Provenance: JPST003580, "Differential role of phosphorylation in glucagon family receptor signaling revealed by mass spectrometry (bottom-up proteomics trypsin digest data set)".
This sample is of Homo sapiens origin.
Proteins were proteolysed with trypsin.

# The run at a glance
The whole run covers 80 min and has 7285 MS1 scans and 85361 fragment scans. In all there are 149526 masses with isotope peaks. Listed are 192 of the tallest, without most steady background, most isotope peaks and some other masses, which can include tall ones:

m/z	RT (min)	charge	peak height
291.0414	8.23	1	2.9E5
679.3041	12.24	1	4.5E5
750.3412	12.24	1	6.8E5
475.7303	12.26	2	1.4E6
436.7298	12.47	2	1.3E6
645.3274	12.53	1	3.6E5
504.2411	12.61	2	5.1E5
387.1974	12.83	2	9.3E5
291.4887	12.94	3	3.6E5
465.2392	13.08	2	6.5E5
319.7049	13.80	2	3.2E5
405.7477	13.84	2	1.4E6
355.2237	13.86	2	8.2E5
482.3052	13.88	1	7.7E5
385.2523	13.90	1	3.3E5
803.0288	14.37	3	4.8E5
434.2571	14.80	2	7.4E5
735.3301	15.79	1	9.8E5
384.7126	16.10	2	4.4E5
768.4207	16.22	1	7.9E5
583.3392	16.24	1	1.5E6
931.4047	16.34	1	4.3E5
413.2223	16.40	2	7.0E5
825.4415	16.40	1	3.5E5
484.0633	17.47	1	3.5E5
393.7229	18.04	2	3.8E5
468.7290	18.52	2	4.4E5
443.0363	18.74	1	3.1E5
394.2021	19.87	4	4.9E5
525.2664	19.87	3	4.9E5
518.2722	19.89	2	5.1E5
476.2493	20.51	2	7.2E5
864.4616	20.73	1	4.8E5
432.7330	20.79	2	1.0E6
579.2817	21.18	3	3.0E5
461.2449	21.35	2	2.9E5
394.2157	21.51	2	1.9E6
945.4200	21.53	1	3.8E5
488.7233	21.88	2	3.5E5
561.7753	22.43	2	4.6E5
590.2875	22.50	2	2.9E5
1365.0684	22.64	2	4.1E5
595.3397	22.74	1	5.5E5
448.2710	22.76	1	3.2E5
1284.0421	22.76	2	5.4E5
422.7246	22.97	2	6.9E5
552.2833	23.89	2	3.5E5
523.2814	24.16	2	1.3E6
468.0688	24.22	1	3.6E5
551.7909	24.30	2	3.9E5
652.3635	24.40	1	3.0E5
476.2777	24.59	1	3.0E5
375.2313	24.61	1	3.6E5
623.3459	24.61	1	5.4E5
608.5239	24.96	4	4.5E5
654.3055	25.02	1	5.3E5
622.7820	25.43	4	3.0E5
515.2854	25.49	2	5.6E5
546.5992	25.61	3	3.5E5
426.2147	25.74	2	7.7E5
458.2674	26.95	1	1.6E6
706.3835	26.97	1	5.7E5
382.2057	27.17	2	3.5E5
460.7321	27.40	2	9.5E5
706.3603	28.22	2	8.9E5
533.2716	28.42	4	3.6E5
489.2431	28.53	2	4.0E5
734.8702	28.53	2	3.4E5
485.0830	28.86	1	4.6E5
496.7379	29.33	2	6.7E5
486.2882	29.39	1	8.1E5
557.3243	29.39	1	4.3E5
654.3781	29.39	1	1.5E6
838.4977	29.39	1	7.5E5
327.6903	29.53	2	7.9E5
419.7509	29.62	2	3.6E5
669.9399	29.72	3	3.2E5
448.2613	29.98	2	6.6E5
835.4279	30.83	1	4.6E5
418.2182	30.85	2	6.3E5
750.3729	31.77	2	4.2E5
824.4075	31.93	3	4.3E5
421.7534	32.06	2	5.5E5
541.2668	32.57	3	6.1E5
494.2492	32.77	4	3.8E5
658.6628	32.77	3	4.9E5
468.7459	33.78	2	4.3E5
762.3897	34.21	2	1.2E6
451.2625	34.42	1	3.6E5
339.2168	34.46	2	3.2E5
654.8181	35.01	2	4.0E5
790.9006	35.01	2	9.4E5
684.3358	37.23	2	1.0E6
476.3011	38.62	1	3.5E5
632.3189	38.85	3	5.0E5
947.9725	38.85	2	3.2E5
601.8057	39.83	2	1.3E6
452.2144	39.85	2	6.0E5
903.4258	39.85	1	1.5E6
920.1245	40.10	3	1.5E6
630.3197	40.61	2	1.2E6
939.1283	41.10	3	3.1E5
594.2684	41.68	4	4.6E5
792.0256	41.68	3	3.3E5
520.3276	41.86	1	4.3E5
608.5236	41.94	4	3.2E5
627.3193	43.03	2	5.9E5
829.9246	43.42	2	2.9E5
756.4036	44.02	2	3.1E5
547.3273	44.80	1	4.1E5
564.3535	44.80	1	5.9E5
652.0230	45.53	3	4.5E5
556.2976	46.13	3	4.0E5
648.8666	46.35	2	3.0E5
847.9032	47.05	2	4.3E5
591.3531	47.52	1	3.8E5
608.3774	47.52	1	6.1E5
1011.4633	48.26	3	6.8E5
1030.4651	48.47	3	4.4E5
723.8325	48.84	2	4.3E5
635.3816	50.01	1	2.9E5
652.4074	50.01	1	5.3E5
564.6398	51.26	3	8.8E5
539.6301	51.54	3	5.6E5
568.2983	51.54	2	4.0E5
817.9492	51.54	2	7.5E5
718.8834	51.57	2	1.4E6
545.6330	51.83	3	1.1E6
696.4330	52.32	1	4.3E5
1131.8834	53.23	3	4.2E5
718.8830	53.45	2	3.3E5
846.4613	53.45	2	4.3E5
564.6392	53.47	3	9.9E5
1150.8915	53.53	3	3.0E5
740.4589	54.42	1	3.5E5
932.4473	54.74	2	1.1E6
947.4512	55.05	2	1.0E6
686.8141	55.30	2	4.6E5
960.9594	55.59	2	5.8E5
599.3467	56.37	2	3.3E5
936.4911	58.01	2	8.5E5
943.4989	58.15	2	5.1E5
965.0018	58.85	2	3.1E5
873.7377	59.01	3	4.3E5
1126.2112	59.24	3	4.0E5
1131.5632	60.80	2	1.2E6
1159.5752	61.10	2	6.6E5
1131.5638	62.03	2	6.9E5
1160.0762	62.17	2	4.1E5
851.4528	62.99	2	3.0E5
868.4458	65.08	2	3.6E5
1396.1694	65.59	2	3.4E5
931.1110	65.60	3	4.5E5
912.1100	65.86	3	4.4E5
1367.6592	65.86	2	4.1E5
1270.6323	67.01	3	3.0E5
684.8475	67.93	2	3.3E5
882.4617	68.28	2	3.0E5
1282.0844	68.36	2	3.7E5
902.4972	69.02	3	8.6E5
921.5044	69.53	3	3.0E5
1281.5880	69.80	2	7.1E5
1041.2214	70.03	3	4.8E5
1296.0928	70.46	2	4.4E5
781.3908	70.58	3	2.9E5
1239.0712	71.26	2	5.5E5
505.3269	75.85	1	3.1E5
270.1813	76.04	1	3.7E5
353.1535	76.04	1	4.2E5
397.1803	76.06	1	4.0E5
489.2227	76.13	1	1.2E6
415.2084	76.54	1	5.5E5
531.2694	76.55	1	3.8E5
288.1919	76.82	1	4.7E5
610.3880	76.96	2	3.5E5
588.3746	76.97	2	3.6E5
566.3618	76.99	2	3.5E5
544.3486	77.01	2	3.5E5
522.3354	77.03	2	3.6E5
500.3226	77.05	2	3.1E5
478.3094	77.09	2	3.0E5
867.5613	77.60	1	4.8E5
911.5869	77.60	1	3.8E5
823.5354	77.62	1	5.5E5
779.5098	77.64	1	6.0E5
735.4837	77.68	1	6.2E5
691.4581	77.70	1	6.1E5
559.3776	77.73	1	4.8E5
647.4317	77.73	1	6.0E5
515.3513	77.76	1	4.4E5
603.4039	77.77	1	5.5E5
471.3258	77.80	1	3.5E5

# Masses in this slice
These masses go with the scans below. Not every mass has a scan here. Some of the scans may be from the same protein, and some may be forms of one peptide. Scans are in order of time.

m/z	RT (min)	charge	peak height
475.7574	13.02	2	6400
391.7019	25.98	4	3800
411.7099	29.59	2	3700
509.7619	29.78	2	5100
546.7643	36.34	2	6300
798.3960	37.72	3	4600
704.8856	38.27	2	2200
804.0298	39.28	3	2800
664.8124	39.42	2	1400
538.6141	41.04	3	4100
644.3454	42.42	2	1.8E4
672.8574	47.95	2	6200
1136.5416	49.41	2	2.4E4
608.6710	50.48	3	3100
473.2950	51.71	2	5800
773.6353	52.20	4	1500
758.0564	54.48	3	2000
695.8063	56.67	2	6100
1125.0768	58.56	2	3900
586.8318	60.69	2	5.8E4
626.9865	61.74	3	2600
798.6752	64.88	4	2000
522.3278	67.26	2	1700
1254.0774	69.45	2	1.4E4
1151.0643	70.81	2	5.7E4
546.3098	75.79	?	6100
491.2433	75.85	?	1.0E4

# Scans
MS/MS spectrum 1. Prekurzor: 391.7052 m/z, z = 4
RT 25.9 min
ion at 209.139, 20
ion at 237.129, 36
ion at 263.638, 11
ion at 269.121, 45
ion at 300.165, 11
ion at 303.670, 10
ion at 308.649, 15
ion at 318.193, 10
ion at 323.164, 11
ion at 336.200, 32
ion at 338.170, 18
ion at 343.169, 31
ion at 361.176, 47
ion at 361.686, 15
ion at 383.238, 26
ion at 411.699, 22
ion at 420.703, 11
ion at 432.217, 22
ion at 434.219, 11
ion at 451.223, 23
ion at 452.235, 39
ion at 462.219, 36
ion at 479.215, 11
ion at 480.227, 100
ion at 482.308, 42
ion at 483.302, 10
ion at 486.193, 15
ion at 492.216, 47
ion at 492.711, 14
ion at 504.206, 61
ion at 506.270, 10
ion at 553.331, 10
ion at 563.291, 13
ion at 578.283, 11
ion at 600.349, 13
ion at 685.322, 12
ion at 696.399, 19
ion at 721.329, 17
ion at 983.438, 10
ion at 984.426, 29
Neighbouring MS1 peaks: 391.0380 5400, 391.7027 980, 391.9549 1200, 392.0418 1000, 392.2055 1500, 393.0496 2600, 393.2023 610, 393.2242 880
Peak assignments: 383.238 = y3+, 482.308 = y4+, 696.399 = y6+, 343.169 = b2+, 480.227 = b3+, 721.329 = b6+, 361.176 = b6++, 983.438 = b8+, 492.216 = b8++, 462.219 = b3-H2O+, 308.649 = b5-H2O++, 452.235 = a3+, 336.200 = int(VVH), 504.206 = int(PGSFD)
Candidate peptides:
- [+57.0215]-ERHPGSFDVVHVK [45%]
- ERH[+57.0215]PGSFDVVHVK [15%]
- E[+57.0215]RHPGSFDVVHVK [10%]
- none of these [30%]
Source protein: Small ribosomal subunit protein eS4, X isoform (RPS4X, P62701) (or a close relative), if the peptide is right

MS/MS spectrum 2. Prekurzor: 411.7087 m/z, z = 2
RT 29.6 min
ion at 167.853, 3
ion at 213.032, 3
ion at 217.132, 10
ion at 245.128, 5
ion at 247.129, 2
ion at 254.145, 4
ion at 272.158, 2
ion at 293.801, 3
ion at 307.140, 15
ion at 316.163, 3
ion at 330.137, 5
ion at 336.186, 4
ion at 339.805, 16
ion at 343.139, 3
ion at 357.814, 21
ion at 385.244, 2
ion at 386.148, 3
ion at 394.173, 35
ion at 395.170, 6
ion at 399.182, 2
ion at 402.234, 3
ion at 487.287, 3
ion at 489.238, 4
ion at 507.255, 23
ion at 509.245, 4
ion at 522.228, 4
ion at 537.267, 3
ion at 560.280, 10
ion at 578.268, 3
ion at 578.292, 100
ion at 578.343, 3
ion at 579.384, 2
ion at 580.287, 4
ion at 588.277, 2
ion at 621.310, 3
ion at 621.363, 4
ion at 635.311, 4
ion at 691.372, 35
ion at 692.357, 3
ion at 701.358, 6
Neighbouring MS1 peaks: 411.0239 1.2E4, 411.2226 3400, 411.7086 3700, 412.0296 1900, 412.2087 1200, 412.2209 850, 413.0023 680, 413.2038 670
Peak assignments: 307.140 = y2+, 394.173 = y3+, 507.255 = y4+, 578.292 = y5+, 691.372 = y6+, 245.128 = b2+, 316.163 = b3+, 489.238 = y4-H2O+, 560.280 = y5-H2O+, 217.132 = a2+, 254.145 = int(ALS-H2O), 272.158 = int(ALS), 385.244 = int(LALS)
Candidate peptides:
- MLALSC[+57.0215]K [99%]
Source protein: WD repeat and HMG-box DNA-binding protein 1 (WDHD1, O75717)

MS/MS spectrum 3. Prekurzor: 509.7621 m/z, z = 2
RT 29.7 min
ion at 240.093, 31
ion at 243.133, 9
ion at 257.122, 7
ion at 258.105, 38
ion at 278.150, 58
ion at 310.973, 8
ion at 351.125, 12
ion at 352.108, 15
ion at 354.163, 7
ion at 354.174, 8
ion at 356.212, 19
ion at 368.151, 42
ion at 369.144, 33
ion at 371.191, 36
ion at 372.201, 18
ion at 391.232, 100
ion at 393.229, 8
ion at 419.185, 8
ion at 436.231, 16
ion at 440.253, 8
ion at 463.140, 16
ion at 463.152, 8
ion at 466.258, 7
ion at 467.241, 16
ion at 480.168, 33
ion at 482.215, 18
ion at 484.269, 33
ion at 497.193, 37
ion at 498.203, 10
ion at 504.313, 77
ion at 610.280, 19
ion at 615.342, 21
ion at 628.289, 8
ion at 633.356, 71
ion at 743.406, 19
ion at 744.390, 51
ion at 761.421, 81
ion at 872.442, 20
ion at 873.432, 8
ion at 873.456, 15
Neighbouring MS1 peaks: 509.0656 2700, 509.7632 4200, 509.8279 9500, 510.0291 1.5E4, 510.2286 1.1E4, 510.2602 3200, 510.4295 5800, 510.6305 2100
Peak assignments: 278.150 = y2+, 391.232 = y3+, 504.313 = y4+, 633.356 = y5+, 761.421 = y6+, 258.105 = b2+, 628.289 = b5+, 615.342 = y5-H2O+, 743.406 = y6-H2O+, 744.390 = y6-NH3+, 372.201 = y6-H2O++, 872.442 = y7-NH3+, 436.231 = y7-H2O++, 240.093 = b2-H2O+, 368.151 = b3-H2O+, 497.193 = b4-H2O+, 610.280 = b5-H2O+, 243.133 = int(EL), 257.122 = int(QQ), 356.212 = int(ELL), 371.191 = int(QEL), 484.269 = int(QELL)
Candidate peptides:
- EQQELLMK [99%]
Source protein: WD repeat and HMG-box DNA-binding protein 1 (WDHD1, O75717)

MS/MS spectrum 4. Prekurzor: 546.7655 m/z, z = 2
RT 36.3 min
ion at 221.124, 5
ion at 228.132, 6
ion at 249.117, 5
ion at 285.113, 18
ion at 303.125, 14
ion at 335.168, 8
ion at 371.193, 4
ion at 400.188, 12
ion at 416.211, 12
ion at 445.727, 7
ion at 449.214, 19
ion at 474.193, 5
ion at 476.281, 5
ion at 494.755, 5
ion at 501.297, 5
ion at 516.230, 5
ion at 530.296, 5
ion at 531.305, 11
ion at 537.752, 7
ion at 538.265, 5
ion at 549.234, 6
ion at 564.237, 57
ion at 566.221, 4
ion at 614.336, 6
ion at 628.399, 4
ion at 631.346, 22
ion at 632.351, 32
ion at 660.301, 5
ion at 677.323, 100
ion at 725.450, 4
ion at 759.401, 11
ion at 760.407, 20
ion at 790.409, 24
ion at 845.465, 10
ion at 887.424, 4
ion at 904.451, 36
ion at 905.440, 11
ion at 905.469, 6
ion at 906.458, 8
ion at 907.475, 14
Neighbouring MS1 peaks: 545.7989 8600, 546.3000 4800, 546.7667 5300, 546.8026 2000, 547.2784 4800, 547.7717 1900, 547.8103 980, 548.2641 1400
Peak assignments: 335.168 = y3+, 449.214 = y4+, 564.237 = y5+, 677.323 = y6+, 790.409 = y7+, 904.451 = y8+, 303.125 = b3+, 416.211 = b4+, 660.301 = y6-NH3+, 887.424 = y8-NH3+, 285.113 = b3-H2O+, 537.752 = precursor-H2O++, 538.265 = precursor-NH3++, 228.132 = int(NI)
Candidate peptides:
- STNILDNMGK [99%]
Source protein: WD repeat and HMG-box DNA-binding protein 1 (WDHD1, O75717)

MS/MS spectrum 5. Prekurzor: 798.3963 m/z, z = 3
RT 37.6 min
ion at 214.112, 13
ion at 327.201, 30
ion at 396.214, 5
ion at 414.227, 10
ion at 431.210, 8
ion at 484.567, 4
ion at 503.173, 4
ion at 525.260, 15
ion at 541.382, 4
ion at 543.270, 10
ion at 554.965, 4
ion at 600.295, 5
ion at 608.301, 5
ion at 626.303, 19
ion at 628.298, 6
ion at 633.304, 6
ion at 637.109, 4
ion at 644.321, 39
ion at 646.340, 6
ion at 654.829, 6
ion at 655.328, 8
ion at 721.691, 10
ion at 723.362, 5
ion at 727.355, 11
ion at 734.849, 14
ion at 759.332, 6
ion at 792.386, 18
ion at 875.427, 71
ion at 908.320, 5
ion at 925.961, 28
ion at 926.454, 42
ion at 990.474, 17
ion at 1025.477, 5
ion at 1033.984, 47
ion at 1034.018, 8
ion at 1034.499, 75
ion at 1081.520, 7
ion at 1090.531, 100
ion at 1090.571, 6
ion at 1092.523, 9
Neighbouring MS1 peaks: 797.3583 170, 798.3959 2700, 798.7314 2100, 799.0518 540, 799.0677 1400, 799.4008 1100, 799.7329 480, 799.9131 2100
Peak assignments: 654.829 = y11++, 734.849 = y12++, 875.427 = y15++, 925.961 = y16++, 990.474 = y17++, 1033.984 = y18++, 1090.531 = y19++, 727.355 = y19+++, 327.201 = b3+, 414.227 = b4+, 543.270 = b5+, 644.321 = b6+, 1025.477 = y18-NH3++, 1081.520 = y19-H2O++, 396.214 = b4-H2O+, 525.260 = b5-H2O+, 626.303 = b6-H2O+, 723.362 = b7-H2O+, 792.386 = precursor-H2O+++, 431.210 = int(LSET), 655.328 = y11++ 13C
Candidate peptides:
- NVLSETPAIC[+57.0215]PPQNTENQRPK [90%]
Source protein: WD repeat and HMG-box DNA-binding protein 1 (WDHD1, O75717)

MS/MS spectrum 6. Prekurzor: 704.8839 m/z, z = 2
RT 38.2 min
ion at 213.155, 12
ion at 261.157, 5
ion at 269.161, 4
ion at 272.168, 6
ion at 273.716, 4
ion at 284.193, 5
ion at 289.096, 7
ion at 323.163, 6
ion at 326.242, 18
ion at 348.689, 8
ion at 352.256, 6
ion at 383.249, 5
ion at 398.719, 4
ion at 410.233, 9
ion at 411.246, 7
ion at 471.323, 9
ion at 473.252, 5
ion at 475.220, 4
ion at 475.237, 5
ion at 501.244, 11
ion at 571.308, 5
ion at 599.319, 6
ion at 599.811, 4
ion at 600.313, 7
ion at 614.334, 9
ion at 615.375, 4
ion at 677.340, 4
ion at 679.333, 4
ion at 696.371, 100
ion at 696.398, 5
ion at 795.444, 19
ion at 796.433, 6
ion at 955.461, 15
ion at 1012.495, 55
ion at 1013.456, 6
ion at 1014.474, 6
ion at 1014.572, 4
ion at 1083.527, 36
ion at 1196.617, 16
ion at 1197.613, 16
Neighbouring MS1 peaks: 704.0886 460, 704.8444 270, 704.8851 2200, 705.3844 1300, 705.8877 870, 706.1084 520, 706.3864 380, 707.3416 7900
Peak assignments: 272.168 = y2+, 599.319 = y5+, 696.371 = y6+, 348.689 = y6++, 795.444 = y7+, 955.461 = y8+, 1012.495 = y9+, 1083.527 = y10+, 1196.617 = y11+, 213.155 = b2+, 326.242 = b3+, 614.334 = b6+, 679.333 = y6-NH3+, 284.193 = int(VLA), 289.096 = int(AGC[+57.0215]), 1197.613 = y11+ 13C
Candidate peptides:
- IVLAGC[+57.0215]VPQAQPR [99%]
Source protein: Threonylcarbamoyladenosine tRNA methylthiotransferase (CDKAL1, Q5VV42)

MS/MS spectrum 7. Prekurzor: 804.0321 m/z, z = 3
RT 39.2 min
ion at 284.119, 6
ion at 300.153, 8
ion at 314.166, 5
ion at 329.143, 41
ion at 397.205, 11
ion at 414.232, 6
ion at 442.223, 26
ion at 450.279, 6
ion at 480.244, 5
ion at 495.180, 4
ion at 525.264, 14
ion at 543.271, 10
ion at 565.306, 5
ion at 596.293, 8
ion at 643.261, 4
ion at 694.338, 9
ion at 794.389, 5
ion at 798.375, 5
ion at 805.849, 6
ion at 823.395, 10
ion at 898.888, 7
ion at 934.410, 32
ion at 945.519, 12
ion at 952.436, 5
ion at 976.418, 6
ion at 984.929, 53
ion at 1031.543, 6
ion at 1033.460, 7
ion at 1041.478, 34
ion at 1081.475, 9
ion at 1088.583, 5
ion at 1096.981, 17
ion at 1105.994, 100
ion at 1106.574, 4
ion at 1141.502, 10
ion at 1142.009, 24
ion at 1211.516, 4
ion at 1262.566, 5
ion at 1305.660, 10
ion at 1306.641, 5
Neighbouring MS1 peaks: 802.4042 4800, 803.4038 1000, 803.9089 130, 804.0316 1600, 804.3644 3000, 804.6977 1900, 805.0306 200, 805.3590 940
Peak assignments: 450.279 = y3+, 565.306 = y4+, 694.338 = y5+, 823.395 = y6+, 952.436 = y7+, 1081.475 = y8+, 898.888 = y14++, 934.410 = y15++, 984.929 = y16++, 1041.478 = y17++, 1105.994 = y18++, 1141.502 = y19++, 329.143 = b3+, 442.223 = b4+, 543.271 = b5+, 976.418 = y16-NH3++, 1096.981 = y18-H2O++, 525.264 = b5-H2O+, 596.293 = b6-H2O+, 414.232 = a4+, 314.166 = int(AEL), 1142.009 = y19++ 13C
Candidate peptides:
- [+57.0215]-AAELTATQVEEEEEEEDFRK [85%]
- none of these [15%]
Source protein: WD repeat and HMG-box DNA-binding protein 1 (WDHD1, O75717)

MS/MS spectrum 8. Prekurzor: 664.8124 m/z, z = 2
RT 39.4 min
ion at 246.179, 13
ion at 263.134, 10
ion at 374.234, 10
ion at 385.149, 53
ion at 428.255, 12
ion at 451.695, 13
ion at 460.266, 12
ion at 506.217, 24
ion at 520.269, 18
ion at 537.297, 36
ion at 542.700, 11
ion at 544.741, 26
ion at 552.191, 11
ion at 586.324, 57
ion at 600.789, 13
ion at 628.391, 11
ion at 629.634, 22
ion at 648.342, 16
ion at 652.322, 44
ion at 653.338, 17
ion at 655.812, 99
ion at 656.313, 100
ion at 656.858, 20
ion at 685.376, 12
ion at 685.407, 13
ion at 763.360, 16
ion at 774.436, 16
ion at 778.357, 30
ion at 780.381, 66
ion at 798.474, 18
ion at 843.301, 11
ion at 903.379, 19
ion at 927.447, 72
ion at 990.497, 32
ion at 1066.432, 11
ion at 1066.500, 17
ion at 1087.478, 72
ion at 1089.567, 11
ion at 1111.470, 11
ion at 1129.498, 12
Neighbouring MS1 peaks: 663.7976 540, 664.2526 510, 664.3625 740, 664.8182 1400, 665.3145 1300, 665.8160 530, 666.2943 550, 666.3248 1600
Peak assignments: 246.179 = y2+, 537.297 = y4+, 652.322 = y5+, 780.381 = y6+, 927.447 = y7+, 1087.478 = y8+, 600.789 = y9++, 520.269 = y4-NH3+, 763.360 = y6-NH3+, 385.149 = b3-NH3+, 655.812 = precursor-H2O++, 506.217 = int(DQYV), 656.313 = precursor-H2O++ 13C
Candidate peptides:
- QLC[+57.0215]FQDQYVK [99%]
Source protein: Gem-associated protein 5 (GEMIN5, Q8TEQ6)

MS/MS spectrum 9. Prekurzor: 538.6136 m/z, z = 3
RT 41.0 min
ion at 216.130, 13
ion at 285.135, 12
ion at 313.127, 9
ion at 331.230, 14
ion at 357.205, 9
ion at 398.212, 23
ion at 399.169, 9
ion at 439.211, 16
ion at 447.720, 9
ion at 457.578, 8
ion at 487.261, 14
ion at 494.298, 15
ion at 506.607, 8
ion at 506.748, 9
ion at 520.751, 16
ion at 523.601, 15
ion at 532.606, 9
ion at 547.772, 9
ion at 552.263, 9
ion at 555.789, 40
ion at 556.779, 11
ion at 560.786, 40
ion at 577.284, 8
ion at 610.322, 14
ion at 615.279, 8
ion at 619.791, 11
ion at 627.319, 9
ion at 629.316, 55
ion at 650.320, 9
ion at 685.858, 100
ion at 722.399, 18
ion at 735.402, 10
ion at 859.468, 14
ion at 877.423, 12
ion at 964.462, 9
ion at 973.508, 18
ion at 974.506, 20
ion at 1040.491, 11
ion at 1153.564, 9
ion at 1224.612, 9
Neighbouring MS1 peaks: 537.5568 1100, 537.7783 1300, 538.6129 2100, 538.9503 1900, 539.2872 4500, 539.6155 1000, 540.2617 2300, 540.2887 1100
Peak assignments: 331.230 = y3+, 494.298 = y4+, 722.399 = y6+, 859.468 = y7+, 973.508 = y8+, 487.261 = y8++, 555.789 = y9++, 629.316 = y10++, 685.858 = y11++, 457.578 = y11+++, 735.402 = y12++, 560.786 = b9++, 552.263 = b9-NH3++, 216.130 = a2+, 532.606 = precursor-H2O+++, 285.135 = int(FH), 974.506 = y8+ 13C
Candidate peptides:
- [+57.0215]-SVIFHNHLDYLAK [80%]
- none of these [20%]
Source protein: WD repeat and HMG-box DNA-binding protein 1 (WDHD1, O75717), if the peptide is right

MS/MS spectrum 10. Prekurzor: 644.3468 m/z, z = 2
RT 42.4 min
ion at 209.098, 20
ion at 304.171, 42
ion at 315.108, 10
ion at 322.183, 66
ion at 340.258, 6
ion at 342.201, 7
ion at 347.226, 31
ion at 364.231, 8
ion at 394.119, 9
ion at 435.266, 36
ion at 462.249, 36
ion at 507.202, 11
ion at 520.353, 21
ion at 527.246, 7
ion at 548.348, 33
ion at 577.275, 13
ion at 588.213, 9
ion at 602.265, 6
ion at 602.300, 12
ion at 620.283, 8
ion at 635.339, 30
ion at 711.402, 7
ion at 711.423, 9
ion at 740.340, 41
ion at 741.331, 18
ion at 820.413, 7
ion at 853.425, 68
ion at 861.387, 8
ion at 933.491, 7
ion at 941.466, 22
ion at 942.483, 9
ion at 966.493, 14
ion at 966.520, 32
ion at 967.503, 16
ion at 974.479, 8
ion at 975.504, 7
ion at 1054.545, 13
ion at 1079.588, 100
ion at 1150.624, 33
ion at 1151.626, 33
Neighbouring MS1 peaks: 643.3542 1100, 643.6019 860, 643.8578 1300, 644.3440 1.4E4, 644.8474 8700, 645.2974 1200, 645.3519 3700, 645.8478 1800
Peak assignments: 347.226 = y3+, 462.249 = y4+, 577.275 = y5+, 740.340 = y6+, 853.425 = y7+, 966.520 = y8+, 1079.588 = y9+, 1150.624 = y10+, 209.098 = b2+, 322.183 = b3+, 435.266 = b4+, 548.348 = b5+, 711.423 = b6+, 941.466 = b8+, 1054.545 = b9+, 304.171 = b3-H2O+, 520.353 = a5+, 635.339 = precursor-H2O++, 340.258 = int(LII), 394.119 = int(YDD), 507.202 = int(IYDD), 1151.626 = y10+ 13C
Candidate peptides:
- HALIIYDDLSK [99%]
Source protein: ATP synthase F(1) complex subunit alpha, mitochondrial (ATP5F1A, P25705)

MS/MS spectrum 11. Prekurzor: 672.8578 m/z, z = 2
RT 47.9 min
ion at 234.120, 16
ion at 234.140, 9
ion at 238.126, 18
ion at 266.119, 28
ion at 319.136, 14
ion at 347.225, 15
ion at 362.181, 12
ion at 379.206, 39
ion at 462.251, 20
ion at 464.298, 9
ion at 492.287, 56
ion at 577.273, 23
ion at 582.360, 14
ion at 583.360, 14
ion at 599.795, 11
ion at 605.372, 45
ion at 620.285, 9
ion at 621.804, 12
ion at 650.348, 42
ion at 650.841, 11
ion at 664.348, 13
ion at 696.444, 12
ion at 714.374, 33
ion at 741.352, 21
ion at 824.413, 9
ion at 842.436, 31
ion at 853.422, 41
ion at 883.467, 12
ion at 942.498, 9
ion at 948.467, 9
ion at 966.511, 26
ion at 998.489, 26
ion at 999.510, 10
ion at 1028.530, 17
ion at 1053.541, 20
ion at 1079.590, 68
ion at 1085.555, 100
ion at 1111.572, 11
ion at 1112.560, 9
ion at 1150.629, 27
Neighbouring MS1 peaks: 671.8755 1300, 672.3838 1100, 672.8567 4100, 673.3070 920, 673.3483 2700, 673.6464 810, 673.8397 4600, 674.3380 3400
Compared with scan 10, the neutral mass is about 57.02 Da heavier. Shared peaks include that scan's y3+, y4+, y5+, y7+, y8+, y9+ and y10+. Moved by the same mass: scan 10's b2+ to 266.119, b3+ to 379.206, b4+ to 492.287, b5+ to 605.372, b8+ to 998.489.
Peak assignments: 234.140 = y2+, 347.225 = y3+, 462.251 = y4+, 577.273 = y5+, 853.422 = y7+, 966.511 = y8+, 1079.590 = y9+, 1150.629 = y10+, 266.119 = b2+, 379.206 = b3+, 492.287 = b4+, 605.372 = b5+, 883.467 = b7+, 998.489 = b8+, 1111.572 = b9+, 599.795 = b10++, 238.126 = a2+, 464.298 = a4+, 664.348 = precursor-NH3++
Candidate peptides:
- [+57.0215]-HALIIYDDLSK [75%]
- H[+57.0215]ALIIYDDLSK [15%]
Source protein: ATP synthase F(1) complex subunit alpha, mitochondrial (ATP5F1A, P25705)

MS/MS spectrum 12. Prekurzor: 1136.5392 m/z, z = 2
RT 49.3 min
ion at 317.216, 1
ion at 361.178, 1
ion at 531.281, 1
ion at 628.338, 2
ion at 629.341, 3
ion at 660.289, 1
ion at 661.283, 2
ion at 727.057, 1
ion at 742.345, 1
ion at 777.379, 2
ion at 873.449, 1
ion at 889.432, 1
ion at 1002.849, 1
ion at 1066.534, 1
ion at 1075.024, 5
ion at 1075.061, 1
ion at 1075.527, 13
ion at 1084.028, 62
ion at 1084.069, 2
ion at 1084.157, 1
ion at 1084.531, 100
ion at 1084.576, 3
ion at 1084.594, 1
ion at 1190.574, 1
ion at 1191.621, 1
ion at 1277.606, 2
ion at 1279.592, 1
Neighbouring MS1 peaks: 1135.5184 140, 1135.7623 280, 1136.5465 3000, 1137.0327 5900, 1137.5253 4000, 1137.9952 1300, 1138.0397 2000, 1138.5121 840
Peak assignments: no ion series assigned
Candidate peptides: unidentified

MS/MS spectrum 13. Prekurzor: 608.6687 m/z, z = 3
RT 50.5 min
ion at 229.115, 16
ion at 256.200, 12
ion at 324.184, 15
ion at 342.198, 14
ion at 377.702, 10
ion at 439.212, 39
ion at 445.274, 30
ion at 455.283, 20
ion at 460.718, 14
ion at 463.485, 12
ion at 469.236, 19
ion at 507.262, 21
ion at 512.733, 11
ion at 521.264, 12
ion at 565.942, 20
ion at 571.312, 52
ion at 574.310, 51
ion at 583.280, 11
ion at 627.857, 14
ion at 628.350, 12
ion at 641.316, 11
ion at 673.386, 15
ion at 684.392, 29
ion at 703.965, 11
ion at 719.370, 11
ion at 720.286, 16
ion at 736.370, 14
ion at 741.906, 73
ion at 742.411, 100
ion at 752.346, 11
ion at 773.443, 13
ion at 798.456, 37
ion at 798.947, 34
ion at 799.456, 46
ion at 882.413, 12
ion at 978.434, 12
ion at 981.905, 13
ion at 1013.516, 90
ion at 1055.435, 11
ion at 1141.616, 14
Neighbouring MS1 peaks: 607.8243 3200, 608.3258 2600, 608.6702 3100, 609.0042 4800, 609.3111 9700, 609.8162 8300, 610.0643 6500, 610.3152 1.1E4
Peak assignments: 445.274 = y4+, 574.310 = y5+, 673.386 = y6+, 1013.516 = y9+, 507.262 = y9++, 1141.616 = y10+, 571.312 = y10++, 627.857 = y11++, 684.392 = y12++, 741.906 = y13++, 798.456 = y14++, 229.115 = b2+, 342.198 = b3+, 324.184 = b3-H2O+, 439.212 = b4-H2O+, 455.283 = int(IDLL), 469.236 = int(KPDQ), 742.411 = y13++ 13C
Candidate peptides:
- EVIDLLKPDQVEGIQK [99%]
Source protein: Kinectin (KTN1, Q86UP2)

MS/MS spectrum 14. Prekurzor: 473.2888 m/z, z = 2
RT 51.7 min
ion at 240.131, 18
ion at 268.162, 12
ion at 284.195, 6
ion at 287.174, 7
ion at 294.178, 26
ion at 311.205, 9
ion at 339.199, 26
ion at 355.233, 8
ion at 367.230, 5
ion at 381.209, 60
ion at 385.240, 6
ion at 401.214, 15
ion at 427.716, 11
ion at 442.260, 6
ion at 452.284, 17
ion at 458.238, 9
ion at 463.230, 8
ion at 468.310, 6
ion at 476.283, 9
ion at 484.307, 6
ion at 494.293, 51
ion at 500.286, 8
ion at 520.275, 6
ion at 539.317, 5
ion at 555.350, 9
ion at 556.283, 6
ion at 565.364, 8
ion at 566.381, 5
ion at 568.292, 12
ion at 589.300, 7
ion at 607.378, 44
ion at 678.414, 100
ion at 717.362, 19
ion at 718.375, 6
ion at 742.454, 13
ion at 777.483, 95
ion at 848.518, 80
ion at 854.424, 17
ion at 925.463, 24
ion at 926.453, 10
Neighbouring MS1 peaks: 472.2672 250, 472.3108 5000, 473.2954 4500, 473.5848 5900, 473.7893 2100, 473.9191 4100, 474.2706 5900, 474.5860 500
Peak assignments: 294.178 = y2+, 381.209 = y3+, 494.293 = y4+, 607.378 = y5+, 678.414 = y6+, 777.483 = y7+, 848.518 = y8+, 268.162 = b3+, 339.199 = b4+, 452.284 = b5+, 565.364 = b6+, 476.283 = y4-H2O+, 311.205 = a4+, 284.195 = int(VAI), 355.233 = int(AVAI), 385.240 = int(AILS)
Candidate peptides:
- PAVAILSFK [99%]
Source protein: WD repeat and HMG-box DNA-binding protein 1 (WDHD1, O75717)

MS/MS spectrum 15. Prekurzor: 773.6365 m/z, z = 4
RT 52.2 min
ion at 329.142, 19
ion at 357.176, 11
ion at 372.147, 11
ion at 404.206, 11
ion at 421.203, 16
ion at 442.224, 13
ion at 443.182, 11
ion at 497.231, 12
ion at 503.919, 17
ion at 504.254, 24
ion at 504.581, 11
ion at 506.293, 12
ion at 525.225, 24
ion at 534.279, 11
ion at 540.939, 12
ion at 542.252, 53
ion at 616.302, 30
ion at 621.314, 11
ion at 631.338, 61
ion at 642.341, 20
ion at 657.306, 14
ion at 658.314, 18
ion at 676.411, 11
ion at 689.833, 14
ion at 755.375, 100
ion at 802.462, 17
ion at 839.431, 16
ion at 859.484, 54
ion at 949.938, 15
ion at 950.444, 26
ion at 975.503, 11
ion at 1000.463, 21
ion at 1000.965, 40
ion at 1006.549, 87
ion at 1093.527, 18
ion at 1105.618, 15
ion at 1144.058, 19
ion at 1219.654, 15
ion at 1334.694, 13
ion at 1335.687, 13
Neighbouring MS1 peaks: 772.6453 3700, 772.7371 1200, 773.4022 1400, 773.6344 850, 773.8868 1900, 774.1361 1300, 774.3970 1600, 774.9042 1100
Peak assignments: 534.279 = y5+, 631.338 = y6+, 839.431 = y8+, 657.306 = y12++, 755.375 = y14++, 503.919 = y14+++, 949.938 = y18++, 1000.463 = y19++, 1093.527 = y21++, 421.203 = b4+, 621.314 = b6+, 975.503 = b10-H2O+, 504.254 = y14+++ 13C, 950.444 = y18++ 13C, 1000.965 = y19++ 13C
Candidate peptides:
- GLYSLSSVVSVTSSSQPVTC[+57.0215]NVAHPATNTK [90%]

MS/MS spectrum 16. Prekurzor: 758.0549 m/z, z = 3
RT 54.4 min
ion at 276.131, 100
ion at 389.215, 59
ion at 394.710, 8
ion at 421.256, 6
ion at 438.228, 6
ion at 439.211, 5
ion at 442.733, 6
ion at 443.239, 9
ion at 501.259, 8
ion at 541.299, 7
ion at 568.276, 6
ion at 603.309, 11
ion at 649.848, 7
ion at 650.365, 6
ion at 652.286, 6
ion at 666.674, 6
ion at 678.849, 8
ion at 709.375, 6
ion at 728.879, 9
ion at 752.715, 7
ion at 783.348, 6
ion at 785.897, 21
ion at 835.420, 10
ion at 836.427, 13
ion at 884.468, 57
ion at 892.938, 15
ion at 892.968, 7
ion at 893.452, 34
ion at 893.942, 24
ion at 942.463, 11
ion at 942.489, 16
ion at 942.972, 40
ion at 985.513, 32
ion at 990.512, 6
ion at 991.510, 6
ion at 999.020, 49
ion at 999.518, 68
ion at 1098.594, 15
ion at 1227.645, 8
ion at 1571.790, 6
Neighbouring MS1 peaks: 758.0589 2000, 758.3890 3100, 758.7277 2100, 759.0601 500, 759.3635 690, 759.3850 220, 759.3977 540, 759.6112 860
Peak assignments: 421.256 = y3+, 650.365 = y5+, 884.468 = y7+, 442.733 = y7++, 985.513 = y8+, 1098.594 = y9+, 1227.645 = y10+, 649.848 = y11++, 728.879 = y13++, 785.897 = y14++, 835.420 = y15++, 892.938 = y16++, 942.489 = y17++, 999.020 = y18++, 276.131 = b2+, 389.215 = b3+, 603.309 = b5+, 541.299 = y9-NH3++, 990.512 = y18-NH3++, 999.518 = y18++ 13C
Candidate peptides:
- FQLVDVNTGAELTPHQTFVR [99%]
Source protein: Dolichyl-diphosphooligosaccharide--protein glycosyltransferase subunit 2 (RPN2, P04844)

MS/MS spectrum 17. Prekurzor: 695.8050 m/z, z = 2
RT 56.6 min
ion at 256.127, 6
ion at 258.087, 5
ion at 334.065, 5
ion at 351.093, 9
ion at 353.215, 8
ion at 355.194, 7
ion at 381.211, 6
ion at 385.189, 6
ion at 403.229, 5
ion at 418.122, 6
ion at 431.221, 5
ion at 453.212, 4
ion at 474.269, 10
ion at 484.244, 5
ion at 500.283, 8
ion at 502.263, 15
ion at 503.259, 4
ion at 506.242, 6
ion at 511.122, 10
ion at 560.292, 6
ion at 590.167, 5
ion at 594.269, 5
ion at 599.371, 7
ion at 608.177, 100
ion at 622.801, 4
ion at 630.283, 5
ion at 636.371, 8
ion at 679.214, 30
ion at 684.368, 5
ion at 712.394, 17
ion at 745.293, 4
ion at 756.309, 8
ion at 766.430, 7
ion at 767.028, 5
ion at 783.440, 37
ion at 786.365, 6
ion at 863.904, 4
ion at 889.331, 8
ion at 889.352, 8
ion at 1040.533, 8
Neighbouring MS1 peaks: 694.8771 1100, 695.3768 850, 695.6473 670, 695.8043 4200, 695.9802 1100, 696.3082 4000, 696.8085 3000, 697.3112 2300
Peak assignments: 351.093 = y3+, 511.122 = y4+, 608.177 = y5+, 679.214 = y6+, 889.352 = y8+, 256.127 = b3+, 355.194 = b4+, 502.263 = b5+, 712.394 = b7+, 783.440 = b8+, 1040.533 = b10+, 590.167 = y5-H2O+, 484.244 = b5-H2O+, 474.269 = a5+, 258.087 = int(PC[+57.0215]), 418.122 = int(PC[+57.0215]C[+57.0215])
Candidate peptides:
- APSVFPLAPC[+57.0215]C[+57.0215]GD [99%]

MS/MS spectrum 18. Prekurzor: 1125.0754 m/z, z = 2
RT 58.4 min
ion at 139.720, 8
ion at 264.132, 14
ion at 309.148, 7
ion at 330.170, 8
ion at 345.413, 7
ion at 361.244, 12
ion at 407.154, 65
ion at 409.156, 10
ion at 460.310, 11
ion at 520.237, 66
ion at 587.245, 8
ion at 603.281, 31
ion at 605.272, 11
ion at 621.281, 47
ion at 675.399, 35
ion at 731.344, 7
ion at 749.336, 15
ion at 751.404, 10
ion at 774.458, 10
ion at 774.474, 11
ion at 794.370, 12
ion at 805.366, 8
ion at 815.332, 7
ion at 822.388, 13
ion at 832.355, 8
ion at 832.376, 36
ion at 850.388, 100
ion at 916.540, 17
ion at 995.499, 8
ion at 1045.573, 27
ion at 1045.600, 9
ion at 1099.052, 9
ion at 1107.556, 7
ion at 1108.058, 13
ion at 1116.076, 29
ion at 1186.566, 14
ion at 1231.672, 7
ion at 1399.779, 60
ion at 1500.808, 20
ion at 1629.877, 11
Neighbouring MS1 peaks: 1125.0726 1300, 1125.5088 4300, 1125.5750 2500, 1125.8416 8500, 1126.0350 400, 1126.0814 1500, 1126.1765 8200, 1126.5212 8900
Peak assignments: 361.244 = y3+, 460.310 = y4+, 675.399 = y7+, 774.474 = y8+, 916.540 = y10+, 1116.076 = precursor-H2O++
Candidate peptides:
- ADIVM[+15.9949]TQTPSSVSAAVGGTVTIK [60%]
- none of these [40%]

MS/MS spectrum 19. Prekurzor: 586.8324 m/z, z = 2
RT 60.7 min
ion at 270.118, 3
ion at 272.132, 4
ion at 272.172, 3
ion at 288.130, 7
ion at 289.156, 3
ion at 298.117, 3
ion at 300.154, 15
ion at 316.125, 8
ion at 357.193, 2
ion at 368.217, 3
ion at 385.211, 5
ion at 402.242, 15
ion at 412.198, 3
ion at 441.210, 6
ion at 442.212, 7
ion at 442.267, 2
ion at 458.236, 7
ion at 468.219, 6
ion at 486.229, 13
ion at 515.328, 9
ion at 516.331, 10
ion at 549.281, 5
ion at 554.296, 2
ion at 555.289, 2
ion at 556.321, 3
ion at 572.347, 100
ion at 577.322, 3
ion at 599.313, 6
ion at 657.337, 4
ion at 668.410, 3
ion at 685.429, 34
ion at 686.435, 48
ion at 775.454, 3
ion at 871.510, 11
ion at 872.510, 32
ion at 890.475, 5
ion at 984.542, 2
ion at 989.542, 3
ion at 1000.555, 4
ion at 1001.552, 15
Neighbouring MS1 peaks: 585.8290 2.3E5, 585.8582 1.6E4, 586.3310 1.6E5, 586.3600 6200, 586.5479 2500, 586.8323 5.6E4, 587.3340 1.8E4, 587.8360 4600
Peak assignments: no ion series assigned
Candidate peptides: unidentified

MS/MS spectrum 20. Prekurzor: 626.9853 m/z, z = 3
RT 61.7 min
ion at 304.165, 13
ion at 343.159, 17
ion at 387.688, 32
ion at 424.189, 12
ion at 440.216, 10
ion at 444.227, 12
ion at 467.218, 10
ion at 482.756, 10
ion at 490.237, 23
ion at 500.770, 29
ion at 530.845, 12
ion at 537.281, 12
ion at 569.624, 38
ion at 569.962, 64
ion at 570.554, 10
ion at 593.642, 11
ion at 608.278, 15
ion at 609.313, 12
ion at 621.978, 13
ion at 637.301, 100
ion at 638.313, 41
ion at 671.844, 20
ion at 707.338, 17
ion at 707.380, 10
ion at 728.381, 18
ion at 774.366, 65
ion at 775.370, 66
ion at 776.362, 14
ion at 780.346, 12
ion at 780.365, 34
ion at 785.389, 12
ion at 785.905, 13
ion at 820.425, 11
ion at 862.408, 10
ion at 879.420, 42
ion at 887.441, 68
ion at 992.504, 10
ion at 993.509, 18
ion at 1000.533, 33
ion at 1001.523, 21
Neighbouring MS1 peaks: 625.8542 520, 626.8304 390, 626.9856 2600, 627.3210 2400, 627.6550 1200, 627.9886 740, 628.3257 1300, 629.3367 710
Peak assignments: 304.165 = y2+, 490.237 = y3+, 637.301 = y4+, 774.366 = y5+, 387.688 = y5++, 887.441 = y6+, 444.227 = y6++, 1000.533 = y7+, 500.770 = y7++, 671.844 = y10++, 728.381 = y11++, 569.624 = y13+++, 424.189 = b4+, 537.281 = b5+, 780.365 = b7+, 879.420 = b8+, 440.216 = b8++, 992.504 = b9+, 862.408 = b8-NH3+, 343.159 = int(ENV), 569.962 = y13+++ 13C
Candidate peptides:
- TAHNLENVLIHFWER [99%]
Source protein: E3 ubiquitin-protein ligase listerin (LTN1, O94822)

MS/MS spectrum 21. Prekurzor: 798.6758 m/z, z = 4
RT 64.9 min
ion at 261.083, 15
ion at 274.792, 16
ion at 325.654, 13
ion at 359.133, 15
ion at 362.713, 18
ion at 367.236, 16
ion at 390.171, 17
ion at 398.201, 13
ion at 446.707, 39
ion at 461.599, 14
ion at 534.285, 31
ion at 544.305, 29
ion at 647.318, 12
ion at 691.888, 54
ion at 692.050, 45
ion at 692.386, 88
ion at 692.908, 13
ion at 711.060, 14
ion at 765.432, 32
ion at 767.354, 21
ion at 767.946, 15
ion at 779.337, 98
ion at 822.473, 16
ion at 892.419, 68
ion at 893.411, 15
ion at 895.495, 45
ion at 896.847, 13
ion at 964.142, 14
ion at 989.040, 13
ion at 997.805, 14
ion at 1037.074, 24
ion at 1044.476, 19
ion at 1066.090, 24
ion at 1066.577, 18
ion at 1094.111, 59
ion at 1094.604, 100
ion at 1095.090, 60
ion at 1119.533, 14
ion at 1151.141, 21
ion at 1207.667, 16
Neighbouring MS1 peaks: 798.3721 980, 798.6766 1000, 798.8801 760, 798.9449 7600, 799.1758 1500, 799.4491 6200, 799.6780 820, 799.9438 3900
Peak assignments: 691.888 = y12++, 461.599 = y12+++, 765.432 = y13++, 895.495 = y15++, 1037.074 = y18++, 1094.111 = y20++, 359.133 = b3+, 779.337 = b7+, 892.419 = b8+, 1119.533 = b11+, 1066.577 = b20++, 534.285 = int(PPPEL), 692.386 = y12++ 13C, 1094.604 = y20++ 13C
Candidate peptides:
- PTC[+57.0215]PPPELLGGPSVFIFPPKPKDTLMISR [90%]

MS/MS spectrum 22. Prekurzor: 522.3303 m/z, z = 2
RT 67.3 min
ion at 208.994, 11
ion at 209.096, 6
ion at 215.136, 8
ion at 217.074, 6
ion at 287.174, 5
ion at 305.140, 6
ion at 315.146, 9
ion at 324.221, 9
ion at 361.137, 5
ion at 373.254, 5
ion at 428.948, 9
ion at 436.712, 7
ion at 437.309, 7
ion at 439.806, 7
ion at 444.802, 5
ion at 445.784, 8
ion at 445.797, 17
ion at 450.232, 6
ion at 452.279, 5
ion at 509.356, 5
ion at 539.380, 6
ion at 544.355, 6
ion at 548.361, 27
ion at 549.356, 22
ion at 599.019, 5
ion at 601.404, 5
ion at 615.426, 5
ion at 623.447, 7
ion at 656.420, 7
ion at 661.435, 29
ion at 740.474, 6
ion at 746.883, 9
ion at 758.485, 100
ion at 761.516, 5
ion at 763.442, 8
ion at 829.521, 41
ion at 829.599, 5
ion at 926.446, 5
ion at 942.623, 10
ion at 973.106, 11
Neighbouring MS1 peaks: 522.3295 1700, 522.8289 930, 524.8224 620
Peak assignments: 548.361 = y4+, 661.435 = y5+, 758.485 = y6+, 829.521 = y7+, 942.623 = y8+, 215.136 = b2+, 437.309 = int(PLLL)
Candidate peptides:
- TLAPLLLFR [99%]
Source protein: E3 ubiquitin-protein ligase listerin (LTN1, O94822)

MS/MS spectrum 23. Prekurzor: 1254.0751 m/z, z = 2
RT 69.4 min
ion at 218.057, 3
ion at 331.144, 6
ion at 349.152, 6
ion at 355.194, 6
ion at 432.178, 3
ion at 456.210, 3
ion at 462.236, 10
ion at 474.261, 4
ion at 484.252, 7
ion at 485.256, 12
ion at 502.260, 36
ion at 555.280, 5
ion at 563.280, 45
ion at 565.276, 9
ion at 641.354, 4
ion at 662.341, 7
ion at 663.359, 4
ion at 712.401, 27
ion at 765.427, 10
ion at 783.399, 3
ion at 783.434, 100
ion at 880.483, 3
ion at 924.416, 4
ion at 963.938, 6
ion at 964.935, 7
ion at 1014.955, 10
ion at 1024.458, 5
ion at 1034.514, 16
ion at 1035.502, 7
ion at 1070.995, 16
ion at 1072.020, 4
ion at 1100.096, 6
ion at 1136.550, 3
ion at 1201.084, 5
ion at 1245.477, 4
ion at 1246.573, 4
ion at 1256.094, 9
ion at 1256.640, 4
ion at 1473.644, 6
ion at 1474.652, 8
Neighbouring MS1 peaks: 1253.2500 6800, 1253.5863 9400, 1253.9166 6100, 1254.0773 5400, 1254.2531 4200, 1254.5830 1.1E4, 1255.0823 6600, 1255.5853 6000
Compared with scan 17, the neutral mass is about 1116.54 Da heavier. The peaks in common include that scan's b4+, b5+, b7+ and b8+.
Peak assignments: 349.152 = y3+, 462.236 = y4+, 563.280 = y5+, 662.341 = y6+, 1034.514 = y10+, 355.194 = b4+, 502.260 = b5+, 712.401 = b7+, 783.434 = b8+, 880.483 = b9+, 1473.644 = b14+, 484.252 = b5-H2O+, 765.427 = b8-H2O+, 218.057 = int(C[+57.0215]G), 1474.652 = b14+ 13C
Candidate peptides:
- APSVFPLAPC[+57.0215]C[+57.0215]GDTPSSTVTLGC[+57.0215]L [90%]

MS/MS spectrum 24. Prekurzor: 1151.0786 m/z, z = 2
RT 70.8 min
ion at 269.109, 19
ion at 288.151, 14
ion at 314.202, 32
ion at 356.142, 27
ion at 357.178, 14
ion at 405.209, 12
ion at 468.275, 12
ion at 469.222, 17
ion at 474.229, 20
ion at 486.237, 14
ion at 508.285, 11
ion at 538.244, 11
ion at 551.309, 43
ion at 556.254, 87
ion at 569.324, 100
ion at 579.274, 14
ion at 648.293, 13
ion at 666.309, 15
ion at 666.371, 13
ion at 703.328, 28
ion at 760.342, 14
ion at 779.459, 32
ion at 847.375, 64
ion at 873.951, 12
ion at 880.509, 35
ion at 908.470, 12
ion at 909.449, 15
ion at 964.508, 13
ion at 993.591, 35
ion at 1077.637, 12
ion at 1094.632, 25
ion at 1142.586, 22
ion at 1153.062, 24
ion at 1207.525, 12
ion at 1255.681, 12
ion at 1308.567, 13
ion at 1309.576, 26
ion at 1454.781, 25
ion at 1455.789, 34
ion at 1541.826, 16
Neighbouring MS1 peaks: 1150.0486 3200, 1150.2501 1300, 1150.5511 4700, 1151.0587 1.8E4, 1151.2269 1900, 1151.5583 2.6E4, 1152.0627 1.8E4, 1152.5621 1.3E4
Peak assignments: 269.109 = y2+, 356.142 = y3+, 469.222 = y4+, 556.254 = y5+, 703.328 = y6+, 760.342 = y7+, 847.375 = y8+, 1207.525 = y11+, 1308.567 = y12+, 314.202 = b3+, 666.371 = b7+, 779.459 = b8+, 880.509 = b9+, 993.591 = b10+, 1094.632 = b11+, 1454.781 = b14+, 1541.826 = b15+, 538.244 = y5-H2O+, 1142.586 = precursor-NH3++, 288.151 = int(TVS), 405.209 = int(GFSL), 1455.789 = b14+ 13C
Candidate peptides:
- LVTPTPGLTLTC[+57.0215]TVSGFSLSSY [95%]

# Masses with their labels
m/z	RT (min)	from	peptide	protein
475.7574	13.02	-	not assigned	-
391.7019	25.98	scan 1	[+57.0215]-ERHPGSFDVVHVK (only a guess)	RPS4X (or a close relative), if the peptide is right
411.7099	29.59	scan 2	MLALSC[+57.0215]K	WDHD1
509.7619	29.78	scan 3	EQQELLMK	WDHD1
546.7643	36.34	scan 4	STNILDNMGK	WDHD1
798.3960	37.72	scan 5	NVLSETPAIC[+57.0215]PPQNTENQRPK	WDHD1
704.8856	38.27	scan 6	IVLAGC[+57.0215]VPQAQPR	CDKAL1
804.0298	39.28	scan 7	[+57.0215]-AAELTATQVEEEEEEEDFRK	WDHD1
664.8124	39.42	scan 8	QLC[+57.0215]FQDQYVK	GEMIN5
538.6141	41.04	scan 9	[+57.0215]-SVIFHNHLDYLAK (uncertain)	WDHD1, if the peptide is right
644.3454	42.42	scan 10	HALIIYDDLSK	ATP5F1A
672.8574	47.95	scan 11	[+57.0215]-HALIIYDDLSK (site uncertain)	ATP5F1A
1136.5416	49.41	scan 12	not assigned	-
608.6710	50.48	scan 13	EVIDLLKPDQVEGIQK	KTN1
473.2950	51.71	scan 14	PAVAILSFK	WDHD1
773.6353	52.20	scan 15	GLYSLSSVVSVTSSSQPVTC[+57.0215]NVAHPATNTK	-
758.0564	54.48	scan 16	FQLVDVNTGAELTPHQTFVR	RPN2
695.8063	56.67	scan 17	APSVFPLAPC[+57.0215]C[+57.0215]GD	-
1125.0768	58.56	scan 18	ADIVM[+15.9949]TQTPSSVSAAVGGTVTIK (uncertain)	-
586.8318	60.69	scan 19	not assigned	-
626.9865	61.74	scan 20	TAHNLENVLIHFWER	LTN1
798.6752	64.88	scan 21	PTC[+57.0215]PPPELLGGPSVFIFPPKPKDTLMISR	-
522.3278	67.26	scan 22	TLAPLLLFR	LTN1
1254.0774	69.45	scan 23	APSVFPLAPC[+57.0215]C[+57.0215]GDTPSSTVTLGC[+57.0215]L	-
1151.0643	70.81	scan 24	LVTPTPGLTLTC[+57.0215]TVSGFSLSSY	-
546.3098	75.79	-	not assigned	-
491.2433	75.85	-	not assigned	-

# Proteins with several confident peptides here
- Scans 2, 3, 4, 5, 7 and 14: 6 peptides of WD repeat and HMG-box DNA-binding protein 1 (WDHD1, O75717). These scans cover residues 704-712, 760-774, 820-839, 932-941 and 999-1019 of its 1129 residues. Scan 9 may belong here too.
- Scans 20 and 22: 2 peptides of E3 ubiquitin-protein ligase listerin (LTN1, O94822). These scans cover residues 479-493 and 1385-1393 of its 1766 residues.